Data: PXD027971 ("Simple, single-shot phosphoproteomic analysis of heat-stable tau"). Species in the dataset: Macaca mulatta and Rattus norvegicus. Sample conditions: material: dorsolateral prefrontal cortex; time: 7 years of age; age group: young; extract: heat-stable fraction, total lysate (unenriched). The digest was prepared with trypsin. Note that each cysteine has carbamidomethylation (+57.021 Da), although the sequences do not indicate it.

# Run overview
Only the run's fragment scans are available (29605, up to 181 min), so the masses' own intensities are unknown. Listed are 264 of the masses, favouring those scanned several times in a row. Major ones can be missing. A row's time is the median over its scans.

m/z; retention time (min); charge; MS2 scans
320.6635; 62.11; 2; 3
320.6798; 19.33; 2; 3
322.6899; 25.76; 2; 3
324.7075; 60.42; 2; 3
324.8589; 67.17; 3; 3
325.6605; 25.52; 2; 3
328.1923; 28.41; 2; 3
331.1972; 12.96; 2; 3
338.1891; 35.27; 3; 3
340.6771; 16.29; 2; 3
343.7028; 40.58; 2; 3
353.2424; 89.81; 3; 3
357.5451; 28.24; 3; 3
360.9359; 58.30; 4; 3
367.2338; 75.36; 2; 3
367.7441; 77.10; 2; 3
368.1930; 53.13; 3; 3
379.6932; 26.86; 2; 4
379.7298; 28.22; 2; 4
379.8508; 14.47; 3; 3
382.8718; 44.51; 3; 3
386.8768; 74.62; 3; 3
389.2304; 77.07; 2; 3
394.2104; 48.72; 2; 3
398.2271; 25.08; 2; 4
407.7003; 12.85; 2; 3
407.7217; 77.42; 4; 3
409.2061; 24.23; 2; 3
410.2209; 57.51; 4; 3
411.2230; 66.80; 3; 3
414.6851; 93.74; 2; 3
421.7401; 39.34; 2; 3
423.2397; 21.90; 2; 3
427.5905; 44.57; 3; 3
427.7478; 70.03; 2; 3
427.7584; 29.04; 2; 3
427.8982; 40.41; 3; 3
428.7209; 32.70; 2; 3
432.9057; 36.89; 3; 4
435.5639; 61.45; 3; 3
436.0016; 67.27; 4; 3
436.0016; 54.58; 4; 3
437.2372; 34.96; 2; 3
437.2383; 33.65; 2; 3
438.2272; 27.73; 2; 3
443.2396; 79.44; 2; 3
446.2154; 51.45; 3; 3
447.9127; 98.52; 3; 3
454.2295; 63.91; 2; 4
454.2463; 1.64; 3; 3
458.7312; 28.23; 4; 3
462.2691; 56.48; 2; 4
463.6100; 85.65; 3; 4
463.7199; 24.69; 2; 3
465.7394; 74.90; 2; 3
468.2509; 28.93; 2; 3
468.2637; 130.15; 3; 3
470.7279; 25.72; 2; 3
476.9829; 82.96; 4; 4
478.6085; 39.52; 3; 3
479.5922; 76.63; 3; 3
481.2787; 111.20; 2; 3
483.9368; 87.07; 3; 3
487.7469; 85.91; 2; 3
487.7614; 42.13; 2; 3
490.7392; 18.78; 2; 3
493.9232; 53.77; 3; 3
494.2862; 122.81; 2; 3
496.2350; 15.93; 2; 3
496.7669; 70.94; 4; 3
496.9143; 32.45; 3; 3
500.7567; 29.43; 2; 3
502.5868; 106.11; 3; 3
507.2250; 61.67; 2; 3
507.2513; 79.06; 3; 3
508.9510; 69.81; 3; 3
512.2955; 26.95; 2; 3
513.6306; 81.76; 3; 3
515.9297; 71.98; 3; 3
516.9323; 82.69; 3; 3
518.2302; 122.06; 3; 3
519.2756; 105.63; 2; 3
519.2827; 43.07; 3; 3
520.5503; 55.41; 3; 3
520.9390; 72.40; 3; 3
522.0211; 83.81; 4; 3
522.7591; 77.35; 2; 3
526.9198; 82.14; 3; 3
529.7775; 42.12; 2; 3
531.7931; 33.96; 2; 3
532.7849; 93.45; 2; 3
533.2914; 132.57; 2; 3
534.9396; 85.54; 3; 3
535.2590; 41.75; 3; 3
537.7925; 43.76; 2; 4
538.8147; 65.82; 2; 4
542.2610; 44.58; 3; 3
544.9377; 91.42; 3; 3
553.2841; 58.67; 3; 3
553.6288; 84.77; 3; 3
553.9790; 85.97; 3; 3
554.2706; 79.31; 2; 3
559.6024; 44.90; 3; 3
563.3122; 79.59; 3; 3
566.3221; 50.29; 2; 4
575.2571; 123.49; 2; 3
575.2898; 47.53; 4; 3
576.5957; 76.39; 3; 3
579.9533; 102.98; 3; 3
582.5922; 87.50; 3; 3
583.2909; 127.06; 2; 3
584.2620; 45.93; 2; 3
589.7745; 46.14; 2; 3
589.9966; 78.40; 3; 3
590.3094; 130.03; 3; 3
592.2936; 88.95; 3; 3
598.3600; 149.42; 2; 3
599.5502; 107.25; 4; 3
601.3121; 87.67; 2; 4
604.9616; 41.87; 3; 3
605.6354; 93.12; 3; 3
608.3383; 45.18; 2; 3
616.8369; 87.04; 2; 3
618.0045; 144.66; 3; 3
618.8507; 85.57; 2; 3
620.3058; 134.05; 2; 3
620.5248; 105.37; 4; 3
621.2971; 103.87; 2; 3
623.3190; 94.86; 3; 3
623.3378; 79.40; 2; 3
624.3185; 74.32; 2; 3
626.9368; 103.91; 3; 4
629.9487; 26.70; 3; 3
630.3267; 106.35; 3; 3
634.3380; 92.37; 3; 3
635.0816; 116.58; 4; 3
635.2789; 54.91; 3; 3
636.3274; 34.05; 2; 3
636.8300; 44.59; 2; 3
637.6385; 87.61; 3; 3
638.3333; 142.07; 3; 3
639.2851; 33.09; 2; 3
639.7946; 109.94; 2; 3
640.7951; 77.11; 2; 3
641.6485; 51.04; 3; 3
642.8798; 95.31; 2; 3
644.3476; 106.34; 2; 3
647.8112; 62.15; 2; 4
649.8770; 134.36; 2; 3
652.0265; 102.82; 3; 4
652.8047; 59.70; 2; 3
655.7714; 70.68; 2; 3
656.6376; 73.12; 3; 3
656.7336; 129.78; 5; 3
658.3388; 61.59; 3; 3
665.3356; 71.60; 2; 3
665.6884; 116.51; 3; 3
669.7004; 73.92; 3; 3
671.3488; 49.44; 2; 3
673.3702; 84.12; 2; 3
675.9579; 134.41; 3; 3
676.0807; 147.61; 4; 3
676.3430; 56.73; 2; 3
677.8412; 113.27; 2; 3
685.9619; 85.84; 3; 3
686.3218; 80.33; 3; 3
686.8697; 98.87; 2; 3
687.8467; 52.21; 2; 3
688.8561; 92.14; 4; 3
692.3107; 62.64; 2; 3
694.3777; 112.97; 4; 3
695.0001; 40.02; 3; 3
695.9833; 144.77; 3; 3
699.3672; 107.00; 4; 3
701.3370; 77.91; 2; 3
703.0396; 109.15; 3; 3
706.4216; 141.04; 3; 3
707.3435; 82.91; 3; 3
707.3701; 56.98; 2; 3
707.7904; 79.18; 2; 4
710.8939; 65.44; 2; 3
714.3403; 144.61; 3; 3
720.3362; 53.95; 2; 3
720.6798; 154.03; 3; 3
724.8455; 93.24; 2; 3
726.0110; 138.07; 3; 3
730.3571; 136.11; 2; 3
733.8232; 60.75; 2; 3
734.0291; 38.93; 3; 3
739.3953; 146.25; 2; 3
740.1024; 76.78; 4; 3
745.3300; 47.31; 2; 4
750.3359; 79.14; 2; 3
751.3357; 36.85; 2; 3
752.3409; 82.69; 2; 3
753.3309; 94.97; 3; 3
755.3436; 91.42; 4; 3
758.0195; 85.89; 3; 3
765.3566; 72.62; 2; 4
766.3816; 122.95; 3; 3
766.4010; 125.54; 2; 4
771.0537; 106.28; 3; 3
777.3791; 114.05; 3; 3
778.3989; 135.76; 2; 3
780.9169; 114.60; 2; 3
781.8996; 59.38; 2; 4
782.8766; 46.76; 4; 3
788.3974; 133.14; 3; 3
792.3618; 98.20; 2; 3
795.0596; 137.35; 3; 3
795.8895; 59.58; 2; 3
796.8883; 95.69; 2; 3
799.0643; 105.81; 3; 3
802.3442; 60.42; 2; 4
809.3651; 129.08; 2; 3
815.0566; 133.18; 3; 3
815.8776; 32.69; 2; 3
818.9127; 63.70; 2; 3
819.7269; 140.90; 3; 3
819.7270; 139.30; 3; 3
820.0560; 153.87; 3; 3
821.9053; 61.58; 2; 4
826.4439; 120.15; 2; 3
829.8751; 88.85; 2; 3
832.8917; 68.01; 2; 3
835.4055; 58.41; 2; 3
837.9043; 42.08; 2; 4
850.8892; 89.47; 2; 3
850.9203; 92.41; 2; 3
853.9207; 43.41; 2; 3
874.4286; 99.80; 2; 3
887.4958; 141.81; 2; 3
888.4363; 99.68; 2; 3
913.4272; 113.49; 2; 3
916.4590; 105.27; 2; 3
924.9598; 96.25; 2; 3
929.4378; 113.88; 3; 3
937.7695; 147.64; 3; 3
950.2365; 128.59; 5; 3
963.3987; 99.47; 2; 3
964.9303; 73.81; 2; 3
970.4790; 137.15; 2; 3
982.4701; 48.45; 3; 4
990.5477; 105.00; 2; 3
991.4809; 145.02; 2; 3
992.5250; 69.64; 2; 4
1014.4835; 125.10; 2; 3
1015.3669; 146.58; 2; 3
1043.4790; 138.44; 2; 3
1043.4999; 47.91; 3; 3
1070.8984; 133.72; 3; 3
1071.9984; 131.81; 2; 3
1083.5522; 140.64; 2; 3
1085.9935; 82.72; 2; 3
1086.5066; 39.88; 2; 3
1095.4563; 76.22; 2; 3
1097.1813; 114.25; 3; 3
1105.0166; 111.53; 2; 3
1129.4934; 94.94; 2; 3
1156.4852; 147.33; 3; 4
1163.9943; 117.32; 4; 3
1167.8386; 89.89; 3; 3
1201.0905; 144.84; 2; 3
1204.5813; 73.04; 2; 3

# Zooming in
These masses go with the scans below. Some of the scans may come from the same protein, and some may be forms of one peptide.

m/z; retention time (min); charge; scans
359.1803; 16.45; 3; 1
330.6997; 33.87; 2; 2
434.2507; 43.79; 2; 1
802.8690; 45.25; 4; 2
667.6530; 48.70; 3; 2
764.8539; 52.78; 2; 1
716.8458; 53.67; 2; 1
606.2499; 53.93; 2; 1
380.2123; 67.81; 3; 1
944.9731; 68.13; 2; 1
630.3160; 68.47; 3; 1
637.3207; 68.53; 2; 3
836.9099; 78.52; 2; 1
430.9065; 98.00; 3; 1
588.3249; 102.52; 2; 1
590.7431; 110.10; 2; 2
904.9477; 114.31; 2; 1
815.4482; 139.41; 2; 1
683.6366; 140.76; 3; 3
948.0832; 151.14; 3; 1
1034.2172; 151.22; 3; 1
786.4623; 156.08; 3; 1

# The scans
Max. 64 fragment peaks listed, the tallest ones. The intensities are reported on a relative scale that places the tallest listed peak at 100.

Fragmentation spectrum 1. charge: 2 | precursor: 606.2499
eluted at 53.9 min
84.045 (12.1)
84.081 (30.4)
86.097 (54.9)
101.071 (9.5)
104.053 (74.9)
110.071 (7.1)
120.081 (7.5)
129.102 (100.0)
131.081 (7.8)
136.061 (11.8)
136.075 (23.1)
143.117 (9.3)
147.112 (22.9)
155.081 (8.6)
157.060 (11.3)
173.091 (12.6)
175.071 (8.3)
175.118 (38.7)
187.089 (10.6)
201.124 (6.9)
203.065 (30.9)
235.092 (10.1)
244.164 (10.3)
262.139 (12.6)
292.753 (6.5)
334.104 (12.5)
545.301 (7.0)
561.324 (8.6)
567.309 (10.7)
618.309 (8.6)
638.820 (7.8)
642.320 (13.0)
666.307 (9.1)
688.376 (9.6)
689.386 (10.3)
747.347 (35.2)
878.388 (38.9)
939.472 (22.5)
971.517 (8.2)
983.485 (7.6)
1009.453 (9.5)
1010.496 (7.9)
Explained peaks: 84.045 [immonium E-H2O]; 84.081 [immonium K-NH3]; 86.097 [immonium L/I]; 104.053 [immonium M]; 129.102 [y1-H2O]; 147.112 [y1]; 175.071 [a2]; 203.065 [b2]; 262.139 [y2]; 334.104 [b3]; 618.309 [y5]; 747.347 [y6]; 878.388 [y7]
ID: SDMMEENIDK (prob. 99%)

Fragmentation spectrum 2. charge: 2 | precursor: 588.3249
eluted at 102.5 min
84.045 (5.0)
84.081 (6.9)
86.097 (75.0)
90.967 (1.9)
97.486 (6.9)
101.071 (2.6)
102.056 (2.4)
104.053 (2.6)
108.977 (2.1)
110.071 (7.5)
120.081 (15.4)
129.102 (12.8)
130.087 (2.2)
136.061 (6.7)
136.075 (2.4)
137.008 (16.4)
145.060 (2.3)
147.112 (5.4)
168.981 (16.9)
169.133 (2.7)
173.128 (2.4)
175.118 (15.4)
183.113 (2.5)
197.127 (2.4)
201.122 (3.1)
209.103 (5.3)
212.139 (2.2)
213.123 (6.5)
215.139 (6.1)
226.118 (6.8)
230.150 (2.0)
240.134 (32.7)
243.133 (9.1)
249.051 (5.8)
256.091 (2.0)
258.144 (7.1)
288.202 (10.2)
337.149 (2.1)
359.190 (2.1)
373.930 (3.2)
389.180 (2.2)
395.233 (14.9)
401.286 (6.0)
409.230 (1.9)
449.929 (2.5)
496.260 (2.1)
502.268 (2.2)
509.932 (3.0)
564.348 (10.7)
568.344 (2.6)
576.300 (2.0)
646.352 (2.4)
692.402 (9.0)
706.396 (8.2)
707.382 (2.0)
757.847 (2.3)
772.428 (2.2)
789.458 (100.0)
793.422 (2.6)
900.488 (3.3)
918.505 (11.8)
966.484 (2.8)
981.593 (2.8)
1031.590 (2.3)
Explained peaks: 84.045 [immonium E-H2O]; 86.097 [immonium L/I]; 101.071 [immonium Q]; 102.056 [immonium E]; 136.075 [immonium Y]; 145.060 [b2]; 173.128 [SL-CO internal]; 175.118 [y1]; 183.113 [SL-H2O internal]; 201.122 [SL internal]; 215.139 [LE-CO internal]; 226.118 [PQ internal]; 230.150 [a3]; 240.134 [b3-H2O]; 243.133 [LE internal]; 258.144 [b3]; 288.202 [y2]; 389.180 [PQY internal]; 395.233 [y6++]; 401.286 [y3]; 502.268 [PQYL internal]; 564.348 [y4]; 692.402 [y5]; 772.428 [y6-NH3]; 789.458 [y6]; 900.488 [y7-H2O]; 918.505 [y7]; 1031.590 [y8]
ID: GSLEPQYLLR (prob. 99%)

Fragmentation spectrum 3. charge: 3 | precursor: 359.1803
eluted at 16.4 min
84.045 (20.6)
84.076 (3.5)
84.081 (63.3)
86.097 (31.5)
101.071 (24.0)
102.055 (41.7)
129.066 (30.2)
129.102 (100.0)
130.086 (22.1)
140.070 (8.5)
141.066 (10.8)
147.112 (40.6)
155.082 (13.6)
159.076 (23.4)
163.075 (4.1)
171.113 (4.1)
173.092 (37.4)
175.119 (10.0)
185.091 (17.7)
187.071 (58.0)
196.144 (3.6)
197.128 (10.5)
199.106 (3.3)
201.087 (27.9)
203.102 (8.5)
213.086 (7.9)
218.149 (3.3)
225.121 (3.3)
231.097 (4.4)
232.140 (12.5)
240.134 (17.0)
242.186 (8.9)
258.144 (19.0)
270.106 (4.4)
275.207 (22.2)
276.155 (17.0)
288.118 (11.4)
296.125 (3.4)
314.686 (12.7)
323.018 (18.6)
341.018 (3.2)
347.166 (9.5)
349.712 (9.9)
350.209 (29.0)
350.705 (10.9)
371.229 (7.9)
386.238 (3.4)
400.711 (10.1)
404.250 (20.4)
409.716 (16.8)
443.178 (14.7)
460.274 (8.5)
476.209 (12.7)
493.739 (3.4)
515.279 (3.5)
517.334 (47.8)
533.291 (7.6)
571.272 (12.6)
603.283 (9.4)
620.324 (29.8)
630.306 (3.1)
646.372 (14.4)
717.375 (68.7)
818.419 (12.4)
Explained peaks: 84.045 [immonium E-H2O]; 84.081 [immonium K-NH3]; 101.071 [a2]; 102.055 [immonium E]; 129.066 [b2]; 129.102 [y1-H2O]; 130.086 [y1-NH3]; 147.112 [y1]; 258.144 [y4-H2O++]; 270.106 [GET-H2O internal]; 275.207 [y2]; 288.118 [GET internal]; 386.238 [y3-H2O]; 400.711 [y7-H2O++]; 404.250 [y3]; 409.716 [y7++]; 443.178 [PSEE internal]; 493.739 [y9-H2O++]; 515.279 [y4-H2O]; 533.291 [y4]; 571.272 [PSEEK internal]; 620.324 [y5]; 717.375 [y6]; 818.419 [y7]
ID: AGETPSEEKK (prob. 99%)

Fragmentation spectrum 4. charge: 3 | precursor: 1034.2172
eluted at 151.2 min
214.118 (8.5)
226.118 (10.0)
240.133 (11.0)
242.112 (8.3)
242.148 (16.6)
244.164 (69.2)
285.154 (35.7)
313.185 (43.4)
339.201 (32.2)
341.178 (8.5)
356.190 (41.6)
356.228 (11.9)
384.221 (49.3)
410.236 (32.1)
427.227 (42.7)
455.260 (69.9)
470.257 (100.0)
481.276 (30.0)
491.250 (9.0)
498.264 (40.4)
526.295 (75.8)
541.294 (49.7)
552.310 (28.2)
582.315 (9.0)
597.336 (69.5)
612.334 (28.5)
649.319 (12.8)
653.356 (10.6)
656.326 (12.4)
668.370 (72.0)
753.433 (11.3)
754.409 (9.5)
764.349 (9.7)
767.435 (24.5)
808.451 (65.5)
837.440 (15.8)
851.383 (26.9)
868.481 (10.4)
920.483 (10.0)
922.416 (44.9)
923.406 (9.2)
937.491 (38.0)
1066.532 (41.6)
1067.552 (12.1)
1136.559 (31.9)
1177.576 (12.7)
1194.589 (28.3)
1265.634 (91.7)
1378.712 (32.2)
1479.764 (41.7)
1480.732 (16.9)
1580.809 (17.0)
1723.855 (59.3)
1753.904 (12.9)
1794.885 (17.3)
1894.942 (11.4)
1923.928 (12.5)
Explained peaks: 214.118 [AAA internal]; 240.133 [PAA internal]; 242.148 [b3]; 244.164 [y2]; 285.154 [AAAA internal]; 313.185 [b4]; 339.201 [PAAV internal]; 341.178 [TPAA internal]; 356.228 [a5]; 384.221 [b5]; 410.236 [PAAVA internal]; 455.260 [b6]; 470.257 [y4]; 481.276 [PAAVAA internal]; 526.295 [b7]; 541.294 [y5]; 597.336 [b8]; 612.334 [y6]; 668.370 [b9]; 767.435 [b10]; 808.451 [y8]; 868.481 [b11]; 937.491 [y9]; 1066.532 [y10]; 1177.576 [y11-NH3]; 1194.589 [y11]; 1265.634 [y12]; 1378.712 [y13]; 1479.764 [y14]; 1580.809 [y15]
ID: AVAAAAAAAVTPAAVAAATTTLAQEEPVAAPEPK (prob. 99%)

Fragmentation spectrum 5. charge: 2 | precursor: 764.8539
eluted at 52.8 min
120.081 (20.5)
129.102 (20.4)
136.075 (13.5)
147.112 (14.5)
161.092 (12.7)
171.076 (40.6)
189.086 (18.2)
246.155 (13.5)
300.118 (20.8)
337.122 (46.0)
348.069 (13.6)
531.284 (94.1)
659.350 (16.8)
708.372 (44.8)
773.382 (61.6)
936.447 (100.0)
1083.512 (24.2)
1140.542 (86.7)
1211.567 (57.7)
Explained peaks: 120.081 [immonium F]; 136.075 [immonium Y]; 161.092 [a2]; 171.076 [b2-H2O]; 189.086 [b2]; 246.155 [y2]; 300.118 [b3-H2O]; 531.284 [y5]; 659.350 [y6]; 773.382 [y7]; 936.447 [y8]; 1083.512 [y9]; 1140.542 [y10]; 1211.567 [y11]
ID: TSEAGFYNQPTSAR (prob. 99%)

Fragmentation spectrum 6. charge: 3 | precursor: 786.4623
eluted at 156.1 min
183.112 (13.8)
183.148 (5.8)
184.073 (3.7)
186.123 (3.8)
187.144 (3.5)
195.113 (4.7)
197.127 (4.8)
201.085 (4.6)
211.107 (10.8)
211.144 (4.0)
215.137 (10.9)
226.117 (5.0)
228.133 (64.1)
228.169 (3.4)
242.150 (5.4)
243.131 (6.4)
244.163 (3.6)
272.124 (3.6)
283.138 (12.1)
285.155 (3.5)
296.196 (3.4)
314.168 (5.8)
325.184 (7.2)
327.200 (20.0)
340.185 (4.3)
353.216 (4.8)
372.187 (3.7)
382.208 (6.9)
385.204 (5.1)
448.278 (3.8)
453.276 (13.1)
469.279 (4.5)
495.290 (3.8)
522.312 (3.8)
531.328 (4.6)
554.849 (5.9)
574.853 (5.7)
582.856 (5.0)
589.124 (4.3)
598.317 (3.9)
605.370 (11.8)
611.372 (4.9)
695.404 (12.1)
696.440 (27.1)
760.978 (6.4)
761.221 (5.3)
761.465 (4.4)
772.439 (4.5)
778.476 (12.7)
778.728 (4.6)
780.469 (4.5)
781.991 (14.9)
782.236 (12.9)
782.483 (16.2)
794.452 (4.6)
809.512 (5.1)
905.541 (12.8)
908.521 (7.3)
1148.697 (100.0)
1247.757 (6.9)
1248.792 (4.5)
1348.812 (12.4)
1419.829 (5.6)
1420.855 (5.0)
Explained peaks: 183.148 [PL-CO internal]; 197.127 [VP internal]; 201.085 [AE internal]; 211.107 [b2-NH3]; 211.144 [PL internal]; 215.137 [EL-CO internal]; 226.117 [PQ internal]; 228.133 [b2]; 228.169 [VK internal]; 242.150 [VAA internal]; 243.131 [EL internal]; 244.163 [y2]; 272.124 [AAE internal]; 285.155 [NVA internal]; 314.168 [AEL internal]; 325.184 [PQV internal]; 327.200 [b3]; 340.185 [PLE internal]; 385.204 [AAEL internal]; 453.276 [PQVK internal]; 469.279 [b5]; 574.853 [y10++]; 598.317 [b6]; 696.440 [y6]; 780.469 [parent-H2O+++]; 809.512 [y7]; 1148.697 [y10]; 1247.757 [y11]; 1348.812 [y12]; 1419.829 [b14]
ID: LNVAAELVQATVPLELPQVKPK (prob. 99%)

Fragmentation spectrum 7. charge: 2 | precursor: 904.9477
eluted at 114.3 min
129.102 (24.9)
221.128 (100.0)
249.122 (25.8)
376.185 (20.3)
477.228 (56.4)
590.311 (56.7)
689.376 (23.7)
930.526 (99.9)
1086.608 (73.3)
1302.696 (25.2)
Explained peaks: 129.102 [y1-H2O]; 221.128 [a2]; 249.122 [b2]; 376.185 [y4]; 477.228 [y5]; 590.311 [y6]; 689.376 [y7]; 930.526 [y10]; 1086.608 [y12]; 1302.696 [y14]
ID: TFEEDTGVGAIVLTGGDK (prob. 90%)

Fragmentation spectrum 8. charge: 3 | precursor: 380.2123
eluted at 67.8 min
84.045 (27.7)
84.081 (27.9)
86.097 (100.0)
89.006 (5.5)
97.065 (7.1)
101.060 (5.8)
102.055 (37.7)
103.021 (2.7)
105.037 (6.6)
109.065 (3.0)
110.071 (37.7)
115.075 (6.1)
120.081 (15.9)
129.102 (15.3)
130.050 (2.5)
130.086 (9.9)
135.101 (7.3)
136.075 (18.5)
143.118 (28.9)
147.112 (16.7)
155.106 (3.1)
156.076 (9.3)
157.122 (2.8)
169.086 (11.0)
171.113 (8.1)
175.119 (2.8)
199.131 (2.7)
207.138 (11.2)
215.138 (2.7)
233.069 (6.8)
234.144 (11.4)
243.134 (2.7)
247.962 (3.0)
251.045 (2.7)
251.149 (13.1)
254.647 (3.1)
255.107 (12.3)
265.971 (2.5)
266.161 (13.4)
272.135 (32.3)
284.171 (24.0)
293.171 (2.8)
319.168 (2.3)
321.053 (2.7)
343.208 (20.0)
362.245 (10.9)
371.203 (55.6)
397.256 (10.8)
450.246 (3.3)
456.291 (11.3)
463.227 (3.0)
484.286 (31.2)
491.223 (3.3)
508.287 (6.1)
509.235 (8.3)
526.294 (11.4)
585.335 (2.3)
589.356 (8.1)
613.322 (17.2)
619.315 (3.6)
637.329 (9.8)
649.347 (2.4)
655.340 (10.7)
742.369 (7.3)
Explained peaks: 84.045 [immonium E-H2O]; 84.081 [immonium K-NH3]; 86.097 [immonium L/I]; 102.055 [immonium E]; 110.071 [immonium H]; 129.102 [y1-H2O]; 130.086 [y1-NH3]; 147.112 [y1]; 199.131 [y3++]; 215.138 [LE-CO internal]; 243.134 [LE internal]; 251.149 [LH internal]; 254.647 [y4-H2O++]; 255.107 [b2-NH3]; 266.161 [y2-H2O]; 272.135 [b2]; 284.171 [y2]; 319.168 [y5-H2O++]; 343.208 [a3]; 371.203 [b3]; 397.256 [y3]; 456.291 [a4]; 484.286 [b4]; 508.287 [y4-H2O]; 509.235 [EELH internal]; 526.294 [y4]; 637.329 [y5-H2O]; 655.340 [y5]; 742.369 [b6]
ID: DRVLEELHK (prob. 99%)

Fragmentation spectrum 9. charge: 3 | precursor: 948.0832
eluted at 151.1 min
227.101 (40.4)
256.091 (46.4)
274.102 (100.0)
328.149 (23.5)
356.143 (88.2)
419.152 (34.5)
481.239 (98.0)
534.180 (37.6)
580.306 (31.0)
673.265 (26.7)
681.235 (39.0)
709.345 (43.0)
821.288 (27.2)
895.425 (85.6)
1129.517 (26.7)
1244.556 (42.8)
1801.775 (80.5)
Explained peaks: 481.239 [y4]; 580.306 [y5]; 709.345 [y6]; 895.425 [y7]; 1129.517 [y9]; 1244.556 [y10]
ID: [Acetyl]-MSVTYDDSVGVEVSSDSFWEVGNYK (prob. 90%)

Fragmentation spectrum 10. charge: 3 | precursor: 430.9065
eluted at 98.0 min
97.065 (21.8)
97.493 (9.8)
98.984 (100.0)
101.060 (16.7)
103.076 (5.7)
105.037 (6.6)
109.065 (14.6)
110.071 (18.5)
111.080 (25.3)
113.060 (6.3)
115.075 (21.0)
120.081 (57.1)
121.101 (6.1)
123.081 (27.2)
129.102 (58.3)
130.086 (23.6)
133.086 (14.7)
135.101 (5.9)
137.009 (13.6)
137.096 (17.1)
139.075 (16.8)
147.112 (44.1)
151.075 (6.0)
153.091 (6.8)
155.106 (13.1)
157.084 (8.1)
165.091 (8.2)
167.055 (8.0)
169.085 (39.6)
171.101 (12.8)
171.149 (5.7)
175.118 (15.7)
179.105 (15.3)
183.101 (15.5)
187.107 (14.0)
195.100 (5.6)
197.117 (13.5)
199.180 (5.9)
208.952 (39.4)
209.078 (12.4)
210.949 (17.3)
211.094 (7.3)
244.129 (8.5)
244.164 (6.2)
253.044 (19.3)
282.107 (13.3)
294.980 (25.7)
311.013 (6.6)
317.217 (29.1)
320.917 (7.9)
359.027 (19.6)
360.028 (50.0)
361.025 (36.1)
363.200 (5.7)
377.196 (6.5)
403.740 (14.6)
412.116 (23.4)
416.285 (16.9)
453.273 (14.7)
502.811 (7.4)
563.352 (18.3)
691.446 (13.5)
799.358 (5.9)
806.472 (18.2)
Explained peaks: 120.081 [immonium F]; 129.102 [y1-H2O]; 130.086 [y1-NH3]; 147.112 [y1]; 317.217 [y3]; 403.740 [y7++]; 416.285 [y4]; 453.273 [y8++]; 502.811 [y9++]; 563.352 [y5]; 691.446 [y6]; 806.472 [y7]
ID: NGDVVDKFVGIK (prob. 99%)

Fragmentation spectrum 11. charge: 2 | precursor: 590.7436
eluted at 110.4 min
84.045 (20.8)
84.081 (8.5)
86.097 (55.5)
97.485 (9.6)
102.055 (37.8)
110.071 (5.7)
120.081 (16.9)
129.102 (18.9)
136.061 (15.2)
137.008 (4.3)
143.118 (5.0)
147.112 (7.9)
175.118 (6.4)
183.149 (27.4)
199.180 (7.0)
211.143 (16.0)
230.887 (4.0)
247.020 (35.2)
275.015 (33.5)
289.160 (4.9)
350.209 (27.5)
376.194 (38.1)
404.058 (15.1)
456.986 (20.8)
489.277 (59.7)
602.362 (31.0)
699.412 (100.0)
Explained peaks: no assignments
ID: unknown

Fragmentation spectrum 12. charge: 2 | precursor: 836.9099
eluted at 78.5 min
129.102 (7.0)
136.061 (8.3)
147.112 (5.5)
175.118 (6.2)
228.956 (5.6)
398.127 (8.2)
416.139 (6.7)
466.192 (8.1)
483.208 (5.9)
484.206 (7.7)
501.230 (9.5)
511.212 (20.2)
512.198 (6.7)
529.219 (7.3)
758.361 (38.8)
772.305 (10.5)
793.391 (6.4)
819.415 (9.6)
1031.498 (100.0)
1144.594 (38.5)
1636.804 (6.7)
Explained peaks: 129.102 [y1-H2O]; 147.112 [y1]; 398.127 [b4-H2O]; 416.139 [b4]; 501.230 [a5]; 511.212 [b5-H2O]; 512.198 [b5-NH3]; 529.219 [b5]; 819.415 [y7]; 1031.498 [y9]; 1144.594 [y10]
ID: EGDNILPDQTSQDLK (prob. 90%)

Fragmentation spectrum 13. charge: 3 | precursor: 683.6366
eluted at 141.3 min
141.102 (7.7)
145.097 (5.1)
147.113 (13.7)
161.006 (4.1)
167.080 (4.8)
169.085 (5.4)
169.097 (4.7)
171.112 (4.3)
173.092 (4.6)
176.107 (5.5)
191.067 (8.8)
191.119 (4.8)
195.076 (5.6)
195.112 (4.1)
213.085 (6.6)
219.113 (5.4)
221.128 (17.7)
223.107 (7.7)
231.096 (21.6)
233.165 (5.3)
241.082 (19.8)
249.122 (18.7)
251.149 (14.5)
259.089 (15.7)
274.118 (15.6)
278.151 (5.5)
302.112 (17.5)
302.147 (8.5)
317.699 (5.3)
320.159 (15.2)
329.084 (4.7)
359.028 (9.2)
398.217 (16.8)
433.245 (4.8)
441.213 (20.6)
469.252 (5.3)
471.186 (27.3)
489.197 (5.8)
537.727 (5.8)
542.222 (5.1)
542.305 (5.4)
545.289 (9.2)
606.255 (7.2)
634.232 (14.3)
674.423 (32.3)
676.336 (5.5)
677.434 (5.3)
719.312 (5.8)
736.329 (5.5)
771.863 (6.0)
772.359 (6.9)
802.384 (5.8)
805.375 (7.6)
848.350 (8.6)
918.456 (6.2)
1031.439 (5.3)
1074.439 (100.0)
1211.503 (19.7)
Explained peaks: 145.097 [TA-CO internal]; 147.113 [y1]; 173.092 [TA internal]; 191.119 [AF-CO internal]; 219.113 [AF internal]; 221.128 [FT-CO internal]; 231.096 [a2]; 241.082 [b2-H2O]; 249.122 [FT internal]; 251.149 [LH internal]; 259.089 [b2]; 278.151 [y2]; 302.147 [FTA-H2O internal]; 320.159 [FTA internal]; 398.217 [FLH internal]; 433.245 [TAFL internal]; 441.213 [y3]; 469.252 [AFLH internal]; 489.197 [y7++]; 537.727 [y8++]; 606.255 [y9++]; 634.232 [PEEYD internal]; 719.312 [y5]; 736.329 [y11++]; 771.863 [y12++]; 772.359 [y12++ 13C]; 848.350 [y6]; 1074.439 [y8]; 1211.503 [y9]
ID: EEFTAFLHPEEYDYMK (prob. 99%)

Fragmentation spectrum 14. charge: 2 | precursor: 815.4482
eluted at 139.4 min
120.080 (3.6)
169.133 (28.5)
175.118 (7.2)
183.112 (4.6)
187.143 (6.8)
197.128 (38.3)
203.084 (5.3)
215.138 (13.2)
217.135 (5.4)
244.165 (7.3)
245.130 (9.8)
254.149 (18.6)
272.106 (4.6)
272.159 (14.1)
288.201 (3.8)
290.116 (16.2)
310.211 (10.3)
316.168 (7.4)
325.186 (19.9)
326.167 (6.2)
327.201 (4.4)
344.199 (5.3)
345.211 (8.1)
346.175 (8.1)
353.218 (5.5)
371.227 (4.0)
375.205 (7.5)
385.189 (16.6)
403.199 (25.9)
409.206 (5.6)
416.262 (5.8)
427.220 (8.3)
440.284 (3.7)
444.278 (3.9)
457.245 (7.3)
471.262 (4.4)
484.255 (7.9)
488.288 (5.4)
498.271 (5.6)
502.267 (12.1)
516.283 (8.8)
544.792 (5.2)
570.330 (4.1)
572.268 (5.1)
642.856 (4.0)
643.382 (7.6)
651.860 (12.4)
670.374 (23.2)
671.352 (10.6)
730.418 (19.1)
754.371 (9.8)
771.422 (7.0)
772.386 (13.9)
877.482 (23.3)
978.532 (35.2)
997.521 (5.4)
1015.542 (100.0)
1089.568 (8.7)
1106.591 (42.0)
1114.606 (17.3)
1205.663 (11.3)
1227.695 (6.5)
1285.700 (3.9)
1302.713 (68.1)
Explained peaks: 120.080 [immonium F]; 183.112 [b2-H2O]; 244.165 [y2]; 254.149 [b3-H2O]; 272.106 [SAM-H2O internal]; 272.159 [b3]; 290.116 [SAM internal]; 310.211 [LVP internal]; 316.168 [AML internal]; 327.201 [y3-H2O]; 344.199 [MLV internal]; 345.211 [y3]; 346.175 [PFT internal]; 375.205 [a4]; 385.189 [b4-H2O]; 403.199 [b4]; 427.220 [TPEV internal]; 444.278 [y4]; 488.288 [a5]; 498.271 [b5-H2O]; 516.283 [b5]; 572.268 [PFTPE internal]; 670.374 [y6]; 671.352 [y12-NH3++]; 771.422 [y7]; 1015.542 [y9]; 1114.606 [y10]; 1227.695 [y11]
ID: LSAMLVPFTPEVTPK (prob. 99%)
Probable second peptide in the scan: ITIPVQTFSNLQIR (2+), giving 175.118 [y1]; 215.138 [b2]; 288.201 [y2]; 416.262 [y3]; 643.382 [y5]; 730.418 [y6]; 877.482 [y7]; 978.532 [y8]; 1106.591 [y9]; 1205.663 [y10]; 1302.713 [y11]

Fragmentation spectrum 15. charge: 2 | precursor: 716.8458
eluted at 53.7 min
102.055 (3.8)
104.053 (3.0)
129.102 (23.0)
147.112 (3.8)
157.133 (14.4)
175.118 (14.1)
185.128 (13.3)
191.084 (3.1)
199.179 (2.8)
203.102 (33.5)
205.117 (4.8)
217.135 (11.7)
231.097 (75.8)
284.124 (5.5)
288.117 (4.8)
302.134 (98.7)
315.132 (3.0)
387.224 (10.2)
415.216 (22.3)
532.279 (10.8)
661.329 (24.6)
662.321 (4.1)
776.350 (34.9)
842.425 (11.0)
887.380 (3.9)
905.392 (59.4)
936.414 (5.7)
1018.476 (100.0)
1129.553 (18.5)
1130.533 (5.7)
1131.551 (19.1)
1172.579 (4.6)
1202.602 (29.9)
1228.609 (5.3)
Explained peaks: 102.055 [immonium E]; 157.133 [AI-CO internal]; 175.118 [y1]; 185.128 [AI internal]; 203.102 [a2]; 231.097 [b2]; 284.124 [b3-H2O]; 302.134 [b3]; 387.224 [a4]; 415.216 [b4]; 532.279 [y4]; 661.329 [y5]; 776.350 [y6]; 887.380 [y7-H2O]; 905.392 [y7]; 1018.476 [y8]; 1130.533 [b10]; 1131.551 [y9]; 1202.602 [y10]
ID: TEAILEDEQTQR (prob. 99%)

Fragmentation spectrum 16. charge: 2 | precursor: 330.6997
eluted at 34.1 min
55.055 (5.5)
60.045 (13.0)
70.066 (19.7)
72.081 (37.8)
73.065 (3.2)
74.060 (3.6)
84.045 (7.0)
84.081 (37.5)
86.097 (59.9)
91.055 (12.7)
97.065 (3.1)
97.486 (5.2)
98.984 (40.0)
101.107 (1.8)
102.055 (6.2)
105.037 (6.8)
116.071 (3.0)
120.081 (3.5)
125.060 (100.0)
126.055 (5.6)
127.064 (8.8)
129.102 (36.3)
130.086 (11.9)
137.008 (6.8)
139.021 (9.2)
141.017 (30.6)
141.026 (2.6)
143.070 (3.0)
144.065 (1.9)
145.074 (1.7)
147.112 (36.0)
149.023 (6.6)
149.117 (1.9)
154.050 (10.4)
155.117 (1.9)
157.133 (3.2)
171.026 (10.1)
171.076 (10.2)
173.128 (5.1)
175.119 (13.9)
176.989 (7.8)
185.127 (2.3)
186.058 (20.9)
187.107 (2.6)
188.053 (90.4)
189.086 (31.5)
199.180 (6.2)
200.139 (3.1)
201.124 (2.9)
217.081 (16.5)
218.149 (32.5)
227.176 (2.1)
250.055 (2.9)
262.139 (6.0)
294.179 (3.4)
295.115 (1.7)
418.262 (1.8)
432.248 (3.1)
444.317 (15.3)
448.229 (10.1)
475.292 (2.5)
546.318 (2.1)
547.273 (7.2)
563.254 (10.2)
Explained peaks: no assignments
ID: no reliable match

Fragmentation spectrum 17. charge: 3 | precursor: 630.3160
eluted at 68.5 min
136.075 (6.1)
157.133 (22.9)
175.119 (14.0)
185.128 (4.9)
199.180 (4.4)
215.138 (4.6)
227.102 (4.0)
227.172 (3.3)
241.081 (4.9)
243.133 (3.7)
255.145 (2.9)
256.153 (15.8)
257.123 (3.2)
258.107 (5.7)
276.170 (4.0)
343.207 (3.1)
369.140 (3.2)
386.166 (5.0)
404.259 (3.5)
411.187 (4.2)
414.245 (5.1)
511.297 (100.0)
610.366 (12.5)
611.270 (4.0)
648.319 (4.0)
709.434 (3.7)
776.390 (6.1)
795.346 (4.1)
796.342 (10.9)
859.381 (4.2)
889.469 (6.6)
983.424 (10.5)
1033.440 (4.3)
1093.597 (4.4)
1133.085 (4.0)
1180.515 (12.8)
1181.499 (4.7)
Explained peaks: 175.119 [y1]; 227.102 [EP internal]; 255.145 [y2-NH3]; 256.153 [y5++]; 257.123 [b3]; 258.107 [QE internal]; 343.207 [y3]; 369.140 [b4-NH3]; 386.166 [b4]; 411.187 [EPSP internal]; 414.245 [y4]; 511.297 [y5]; 610.366 [y6]; 611.270 [PEPGTE internal]; 709.434 [y7]; 796.342 [b8]; 1093.597 [y11]; 1180.515 [b12]
ID: AGQEPSPEPGTEVVPAAPR (prob. 99%)

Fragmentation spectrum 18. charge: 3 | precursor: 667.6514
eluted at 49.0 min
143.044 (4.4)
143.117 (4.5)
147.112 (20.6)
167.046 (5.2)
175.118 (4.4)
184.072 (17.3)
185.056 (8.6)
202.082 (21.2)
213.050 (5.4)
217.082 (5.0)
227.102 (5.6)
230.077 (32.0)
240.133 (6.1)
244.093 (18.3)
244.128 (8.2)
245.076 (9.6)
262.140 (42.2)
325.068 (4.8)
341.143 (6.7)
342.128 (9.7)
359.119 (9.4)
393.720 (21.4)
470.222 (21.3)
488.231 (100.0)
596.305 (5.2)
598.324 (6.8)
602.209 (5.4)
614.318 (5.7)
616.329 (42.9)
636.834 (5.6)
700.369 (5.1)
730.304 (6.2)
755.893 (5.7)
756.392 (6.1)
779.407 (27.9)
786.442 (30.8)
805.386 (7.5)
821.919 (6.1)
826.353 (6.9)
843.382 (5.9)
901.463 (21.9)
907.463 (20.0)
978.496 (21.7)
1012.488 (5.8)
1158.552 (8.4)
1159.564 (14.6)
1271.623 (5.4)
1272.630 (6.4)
Explained peaks: 147.112 [y1]; 202.082 [a2]; 213.050 [b2-NH3]; 217.082 [DE-CO internal]; 227.102 [PE internal]; 230.077 [b2]; 244.093 [DQ internal]; 244.128 [y2-H2O]; 245.076 [DE internal]; 262.140 [y2]; 342.128 [PED internal]; 359.119 [b3]; 393.720 [y7++]; 470.222 [y4-H2O]; 488.231 [y4]; 598.324 [y5-H2O]; 602.209 [b5]; 616.329 [y5]; 700.369 [y12++]; 730.304 [b6]; 755.893 [y13-NH3++]; 756.392 [y13-NH3++ 13C]; 786.442 [y7]; 821.919 [y14++]; 826.353 [b7-NH3]; 843.382 [b7]; 901.463 [y8]; 1012.488 [y9-NH3]; 1158.552 [y10]; 1271.623 [y11]; 1272.630 [y11 13C]
ID: NDEDQKIEQDGIKPEDK (prob. 99%)

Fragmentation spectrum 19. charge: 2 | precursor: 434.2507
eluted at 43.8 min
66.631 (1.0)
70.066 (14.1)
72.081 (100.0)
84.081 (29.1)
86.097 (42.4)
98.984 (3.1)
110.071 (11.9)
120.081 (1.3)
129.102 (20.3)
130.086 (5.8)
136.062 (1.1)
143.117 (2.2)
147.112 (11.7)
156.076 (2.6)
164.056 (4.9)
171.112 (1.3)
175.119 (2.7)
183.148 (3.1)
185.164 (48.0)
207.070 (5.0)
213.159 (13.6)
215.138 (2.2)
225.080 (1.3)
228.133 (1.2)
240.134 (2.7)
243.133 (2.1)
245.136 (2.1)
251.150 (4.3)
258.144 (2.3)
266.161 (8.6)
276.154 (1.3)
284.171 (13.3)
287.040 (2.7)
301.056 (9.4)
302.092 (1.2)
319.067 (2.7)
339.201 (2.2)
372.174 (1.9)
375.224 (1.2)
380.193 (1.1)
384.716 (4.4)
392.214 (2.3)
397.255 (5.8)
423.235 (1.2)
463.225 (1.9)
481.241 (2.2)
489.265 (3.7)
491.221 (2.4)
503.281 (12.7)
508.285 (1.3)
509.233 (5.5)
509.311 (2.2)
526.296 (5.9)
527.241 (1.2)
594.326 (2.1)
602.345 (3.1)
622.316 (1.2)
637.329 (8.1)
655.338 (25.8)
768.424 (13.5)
Compared with scan 8, this peptide measures about 271.13 Da lighter. Recurring here: that scan's y1, y2, y3, y4 and y5. Moved by the same mass: scan 8's b4 to 213.159 (b2 here).
Explained peaks: 72.081 [immonium V]; 84.081 [immonium K-NH3]; 86.097 [immonium L/I]; 110.071 [immonium H]; 129.102 [y1-H2O]; 130.086 [y1-NH3]; 147.112 [y1]; 185.164 [a2]; 213.159 [b2]; 215.138 [LE-CO internal]; 243.133 [LE internal]; 251.150 [LH internal]; 266.161 [y2-H2O]; 284.171 [y2]; 372.174 [LEE internal]; 380.193 [ELH internal]; 384.716 [y6++]; 397.255 [y3]; 508.285 [y4-H2O]; 509.233 [EELH internal]; 526.296 [y4]; 637.329 [y5-H2O]; 655.338 [y5]; 768.424 [y6]
ID: VLEELHK (prob. 99%)

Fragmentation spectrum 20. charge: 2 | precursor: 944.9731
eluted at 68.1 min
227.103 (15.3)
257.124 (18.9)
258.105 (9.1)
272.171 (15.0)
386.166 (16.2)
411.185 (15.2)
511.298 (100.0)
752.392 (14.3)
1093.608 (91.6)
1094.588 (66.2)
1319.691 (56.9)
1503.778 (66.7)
The same neutral mass as scan 17, at another charge and at about the same time. Recurring here: that scan's b3, b4, y5 and y11.
Explained peaks: 227.103 [EP internal]; 257.124 [b3]; 272.171 [y2]; 386.166 [b4]; 411.185 [EPSP internal]; 511.298 [y5]; 752.392 [y15++]; 1093.608 [y11]; 1319.691 [y13]; 1503.778 [y15]
ID: AGQEPSPEPGTEVVPAAPR (prob. 90%)

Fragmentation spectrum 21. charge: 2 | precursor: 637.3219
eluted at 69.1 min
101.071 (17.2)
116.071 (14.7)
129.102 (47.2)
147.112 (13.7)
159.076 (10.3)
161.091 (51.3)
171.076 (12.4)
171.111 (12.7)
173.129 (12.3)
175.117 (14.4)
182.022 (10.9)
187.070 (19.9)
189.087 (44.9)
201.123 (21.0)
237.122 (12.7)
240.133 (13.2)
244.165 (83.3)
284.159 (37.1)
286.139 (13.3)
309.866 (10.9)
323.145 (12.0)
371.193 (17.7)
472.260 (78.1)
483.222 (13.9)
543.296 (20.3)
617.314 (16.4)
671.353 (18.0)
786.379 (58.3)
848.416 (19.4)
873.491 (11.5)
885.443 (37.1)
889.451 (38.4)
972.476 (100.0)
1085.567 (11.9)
Explained peaks: 101.071 [immonium Q]; 129.102 [y1-H2O]; 147.112 [y1]; 161.091 [a2]; 171.076 [b2-H2O]; 173.129 [SL-CO internal]; 189.087 [b2]; 201.123 [SL internal]; 244.165 [y2]; 284.159 [b3-H2O]; 371.193 [b4-H2O]; 472.260 [y4]; 543.296 [y5]; 671.353 [y6]; 786.379 [y7]; 885.443 [y8]; 972.476 [y9]; 1085.567 [y10]
ID: TSLSVDQAPMPK (prob. 90%)

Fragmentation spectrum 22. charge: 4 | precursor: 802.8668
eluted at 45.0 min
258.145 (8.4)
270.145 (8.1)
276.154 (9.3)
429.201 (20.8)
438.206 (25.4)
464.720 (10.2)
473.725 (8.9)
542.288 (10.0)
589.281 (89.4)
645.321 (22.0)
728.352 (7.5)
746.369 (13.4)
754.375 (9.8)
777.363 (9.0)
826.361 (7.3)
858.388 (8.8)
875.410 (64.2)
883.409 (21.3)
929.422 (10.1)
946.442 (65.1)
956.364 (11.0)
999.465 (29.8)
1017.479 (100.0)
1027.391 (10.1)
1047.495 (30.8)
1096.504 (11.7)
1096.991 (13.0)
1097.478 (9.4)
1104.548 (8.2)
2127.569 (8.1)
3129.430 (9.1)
Explained peaks: 258.145 [y2-H2O]; 270.145 [PAT internal]; 276.154 [y2]; 429.201 [b9-H2O++]; 438.206 [b9++]; 464.720 [b10-H2O++]; 473.725 [b10++]; 542.288 [PATGSK internal]; 589.281 [y5]; 645.321 [b7]; 728.352 [b8-H2O]; 746.369 [b8]; 858.388 [b9-NH3]; 875.410 [b9]; 929.422 [b10-NH3]; 946.442 [b10]; 956.364 [y8]; 999.465 [b11-H2O]; 1017.479 [b11]; 1027.391 [y9]; 1047.495 [y21-H3PO4++]
ID: KGEGTTATEAAPATGSKPDEPGKAGET[Phospho]PSEEK (prob. 90%)

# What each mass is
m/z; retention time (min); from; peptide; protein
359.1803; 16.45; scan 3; AGETPSEEKK; Neuromodulin (G7MKD0)
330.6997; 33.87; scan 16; unassigned; -
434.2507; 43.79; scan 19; VLEELHK; Tropomyosin alpha-1 chain (G7MXS0)
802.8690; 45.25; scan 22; KGEGTTATEAAPATGSKPDEPGKAGET[Phospho]PSEEK; Neuromodulin (G7MKD0)
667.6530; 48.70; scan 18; NDEDQKIEQDGIKPEDK; Neuromodulin (G7MKD0)
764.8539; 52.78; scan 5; TSEAGFYNQPTSAR; Junctional cadherin 5 associated (G7N1T2)
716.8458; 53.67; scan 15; TEAILEDEQTQR; RRBP1
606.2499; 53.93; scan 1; SDMMEENIDK; HMGN5
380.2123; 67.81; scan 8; DRVLEELHK; Tropomyosin alpha-1 chain (G7MXS0)
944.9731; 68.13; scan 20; AGQEPSPEPGTEVVPAAPR; FLYWCH2
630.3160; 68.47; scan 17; AGQEPSPEPGTEVVPAAPR; FLYWCH2
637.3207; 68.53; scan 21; TSLSVDQAPMPK; Junctional cadherin 5 associated (G7N1T2)
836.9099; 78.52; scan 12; EGDNILPDQTSQDLK; AVEN
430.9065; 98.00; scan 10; NGDVVDKFVGIK; TXN2
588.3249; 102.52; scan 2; GSLEPQYLLR; PTPRN2
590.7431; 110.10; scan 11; unassigned; -
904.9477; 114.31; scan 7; TFEEDTGVGAIVLTGGDK; ECHS1
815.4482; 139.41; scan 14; LSAMLVPFTPEVTPK; HMGN5
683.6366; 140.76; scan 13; EEFTAFLHPEEYDYMK; CALU
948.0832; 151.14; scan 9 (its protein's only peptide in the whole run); [Acetyl]-MSVTYDDSVGVEVSSDSFWEVGNYK; Pacsin2 (rests on one peptide)
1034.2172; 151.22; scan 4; AVAAAAAAAVTPAAVAAATTTLAQEEPVAAPEPK; SRRM1
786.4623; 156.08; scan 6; LNVAAELVQATVPLELPQVKPK; AVEN

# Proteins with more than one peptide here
- Scans 1 and 14: 2 peptides of High mobility group nucleosome binding domain 5 (HMGN5, F7G387). These scans cover residues 23-37 and 49-58 of its 289 residues.
- Scans 3, 18 and 22: 3 peptides of Neuromodulin (EGK_11312, G7MKD0). These scans cover residues 51-67 and 118-150 of its 275 residues.
- Scans 5 and 21: 2 peptides of Junctional cadherin 5 associated (EGK_19558, G7N1T2). These scans cover residues 90-103 and 767-778 of its 1356 residues.
- Scans 6 and 12: 2 peptides of Apoptosis and caspase activation inhibitor (AVEN, A0A1D5QCC2). These scans cover residues 190-211 and 292-306 of its 356 residues.
- Scans 8 and 19: 2 peptides of Tropomyosin alpha-1 chain (EGK_17565, G7MXS0). These scans cover residues 28-36 of its 296 residues.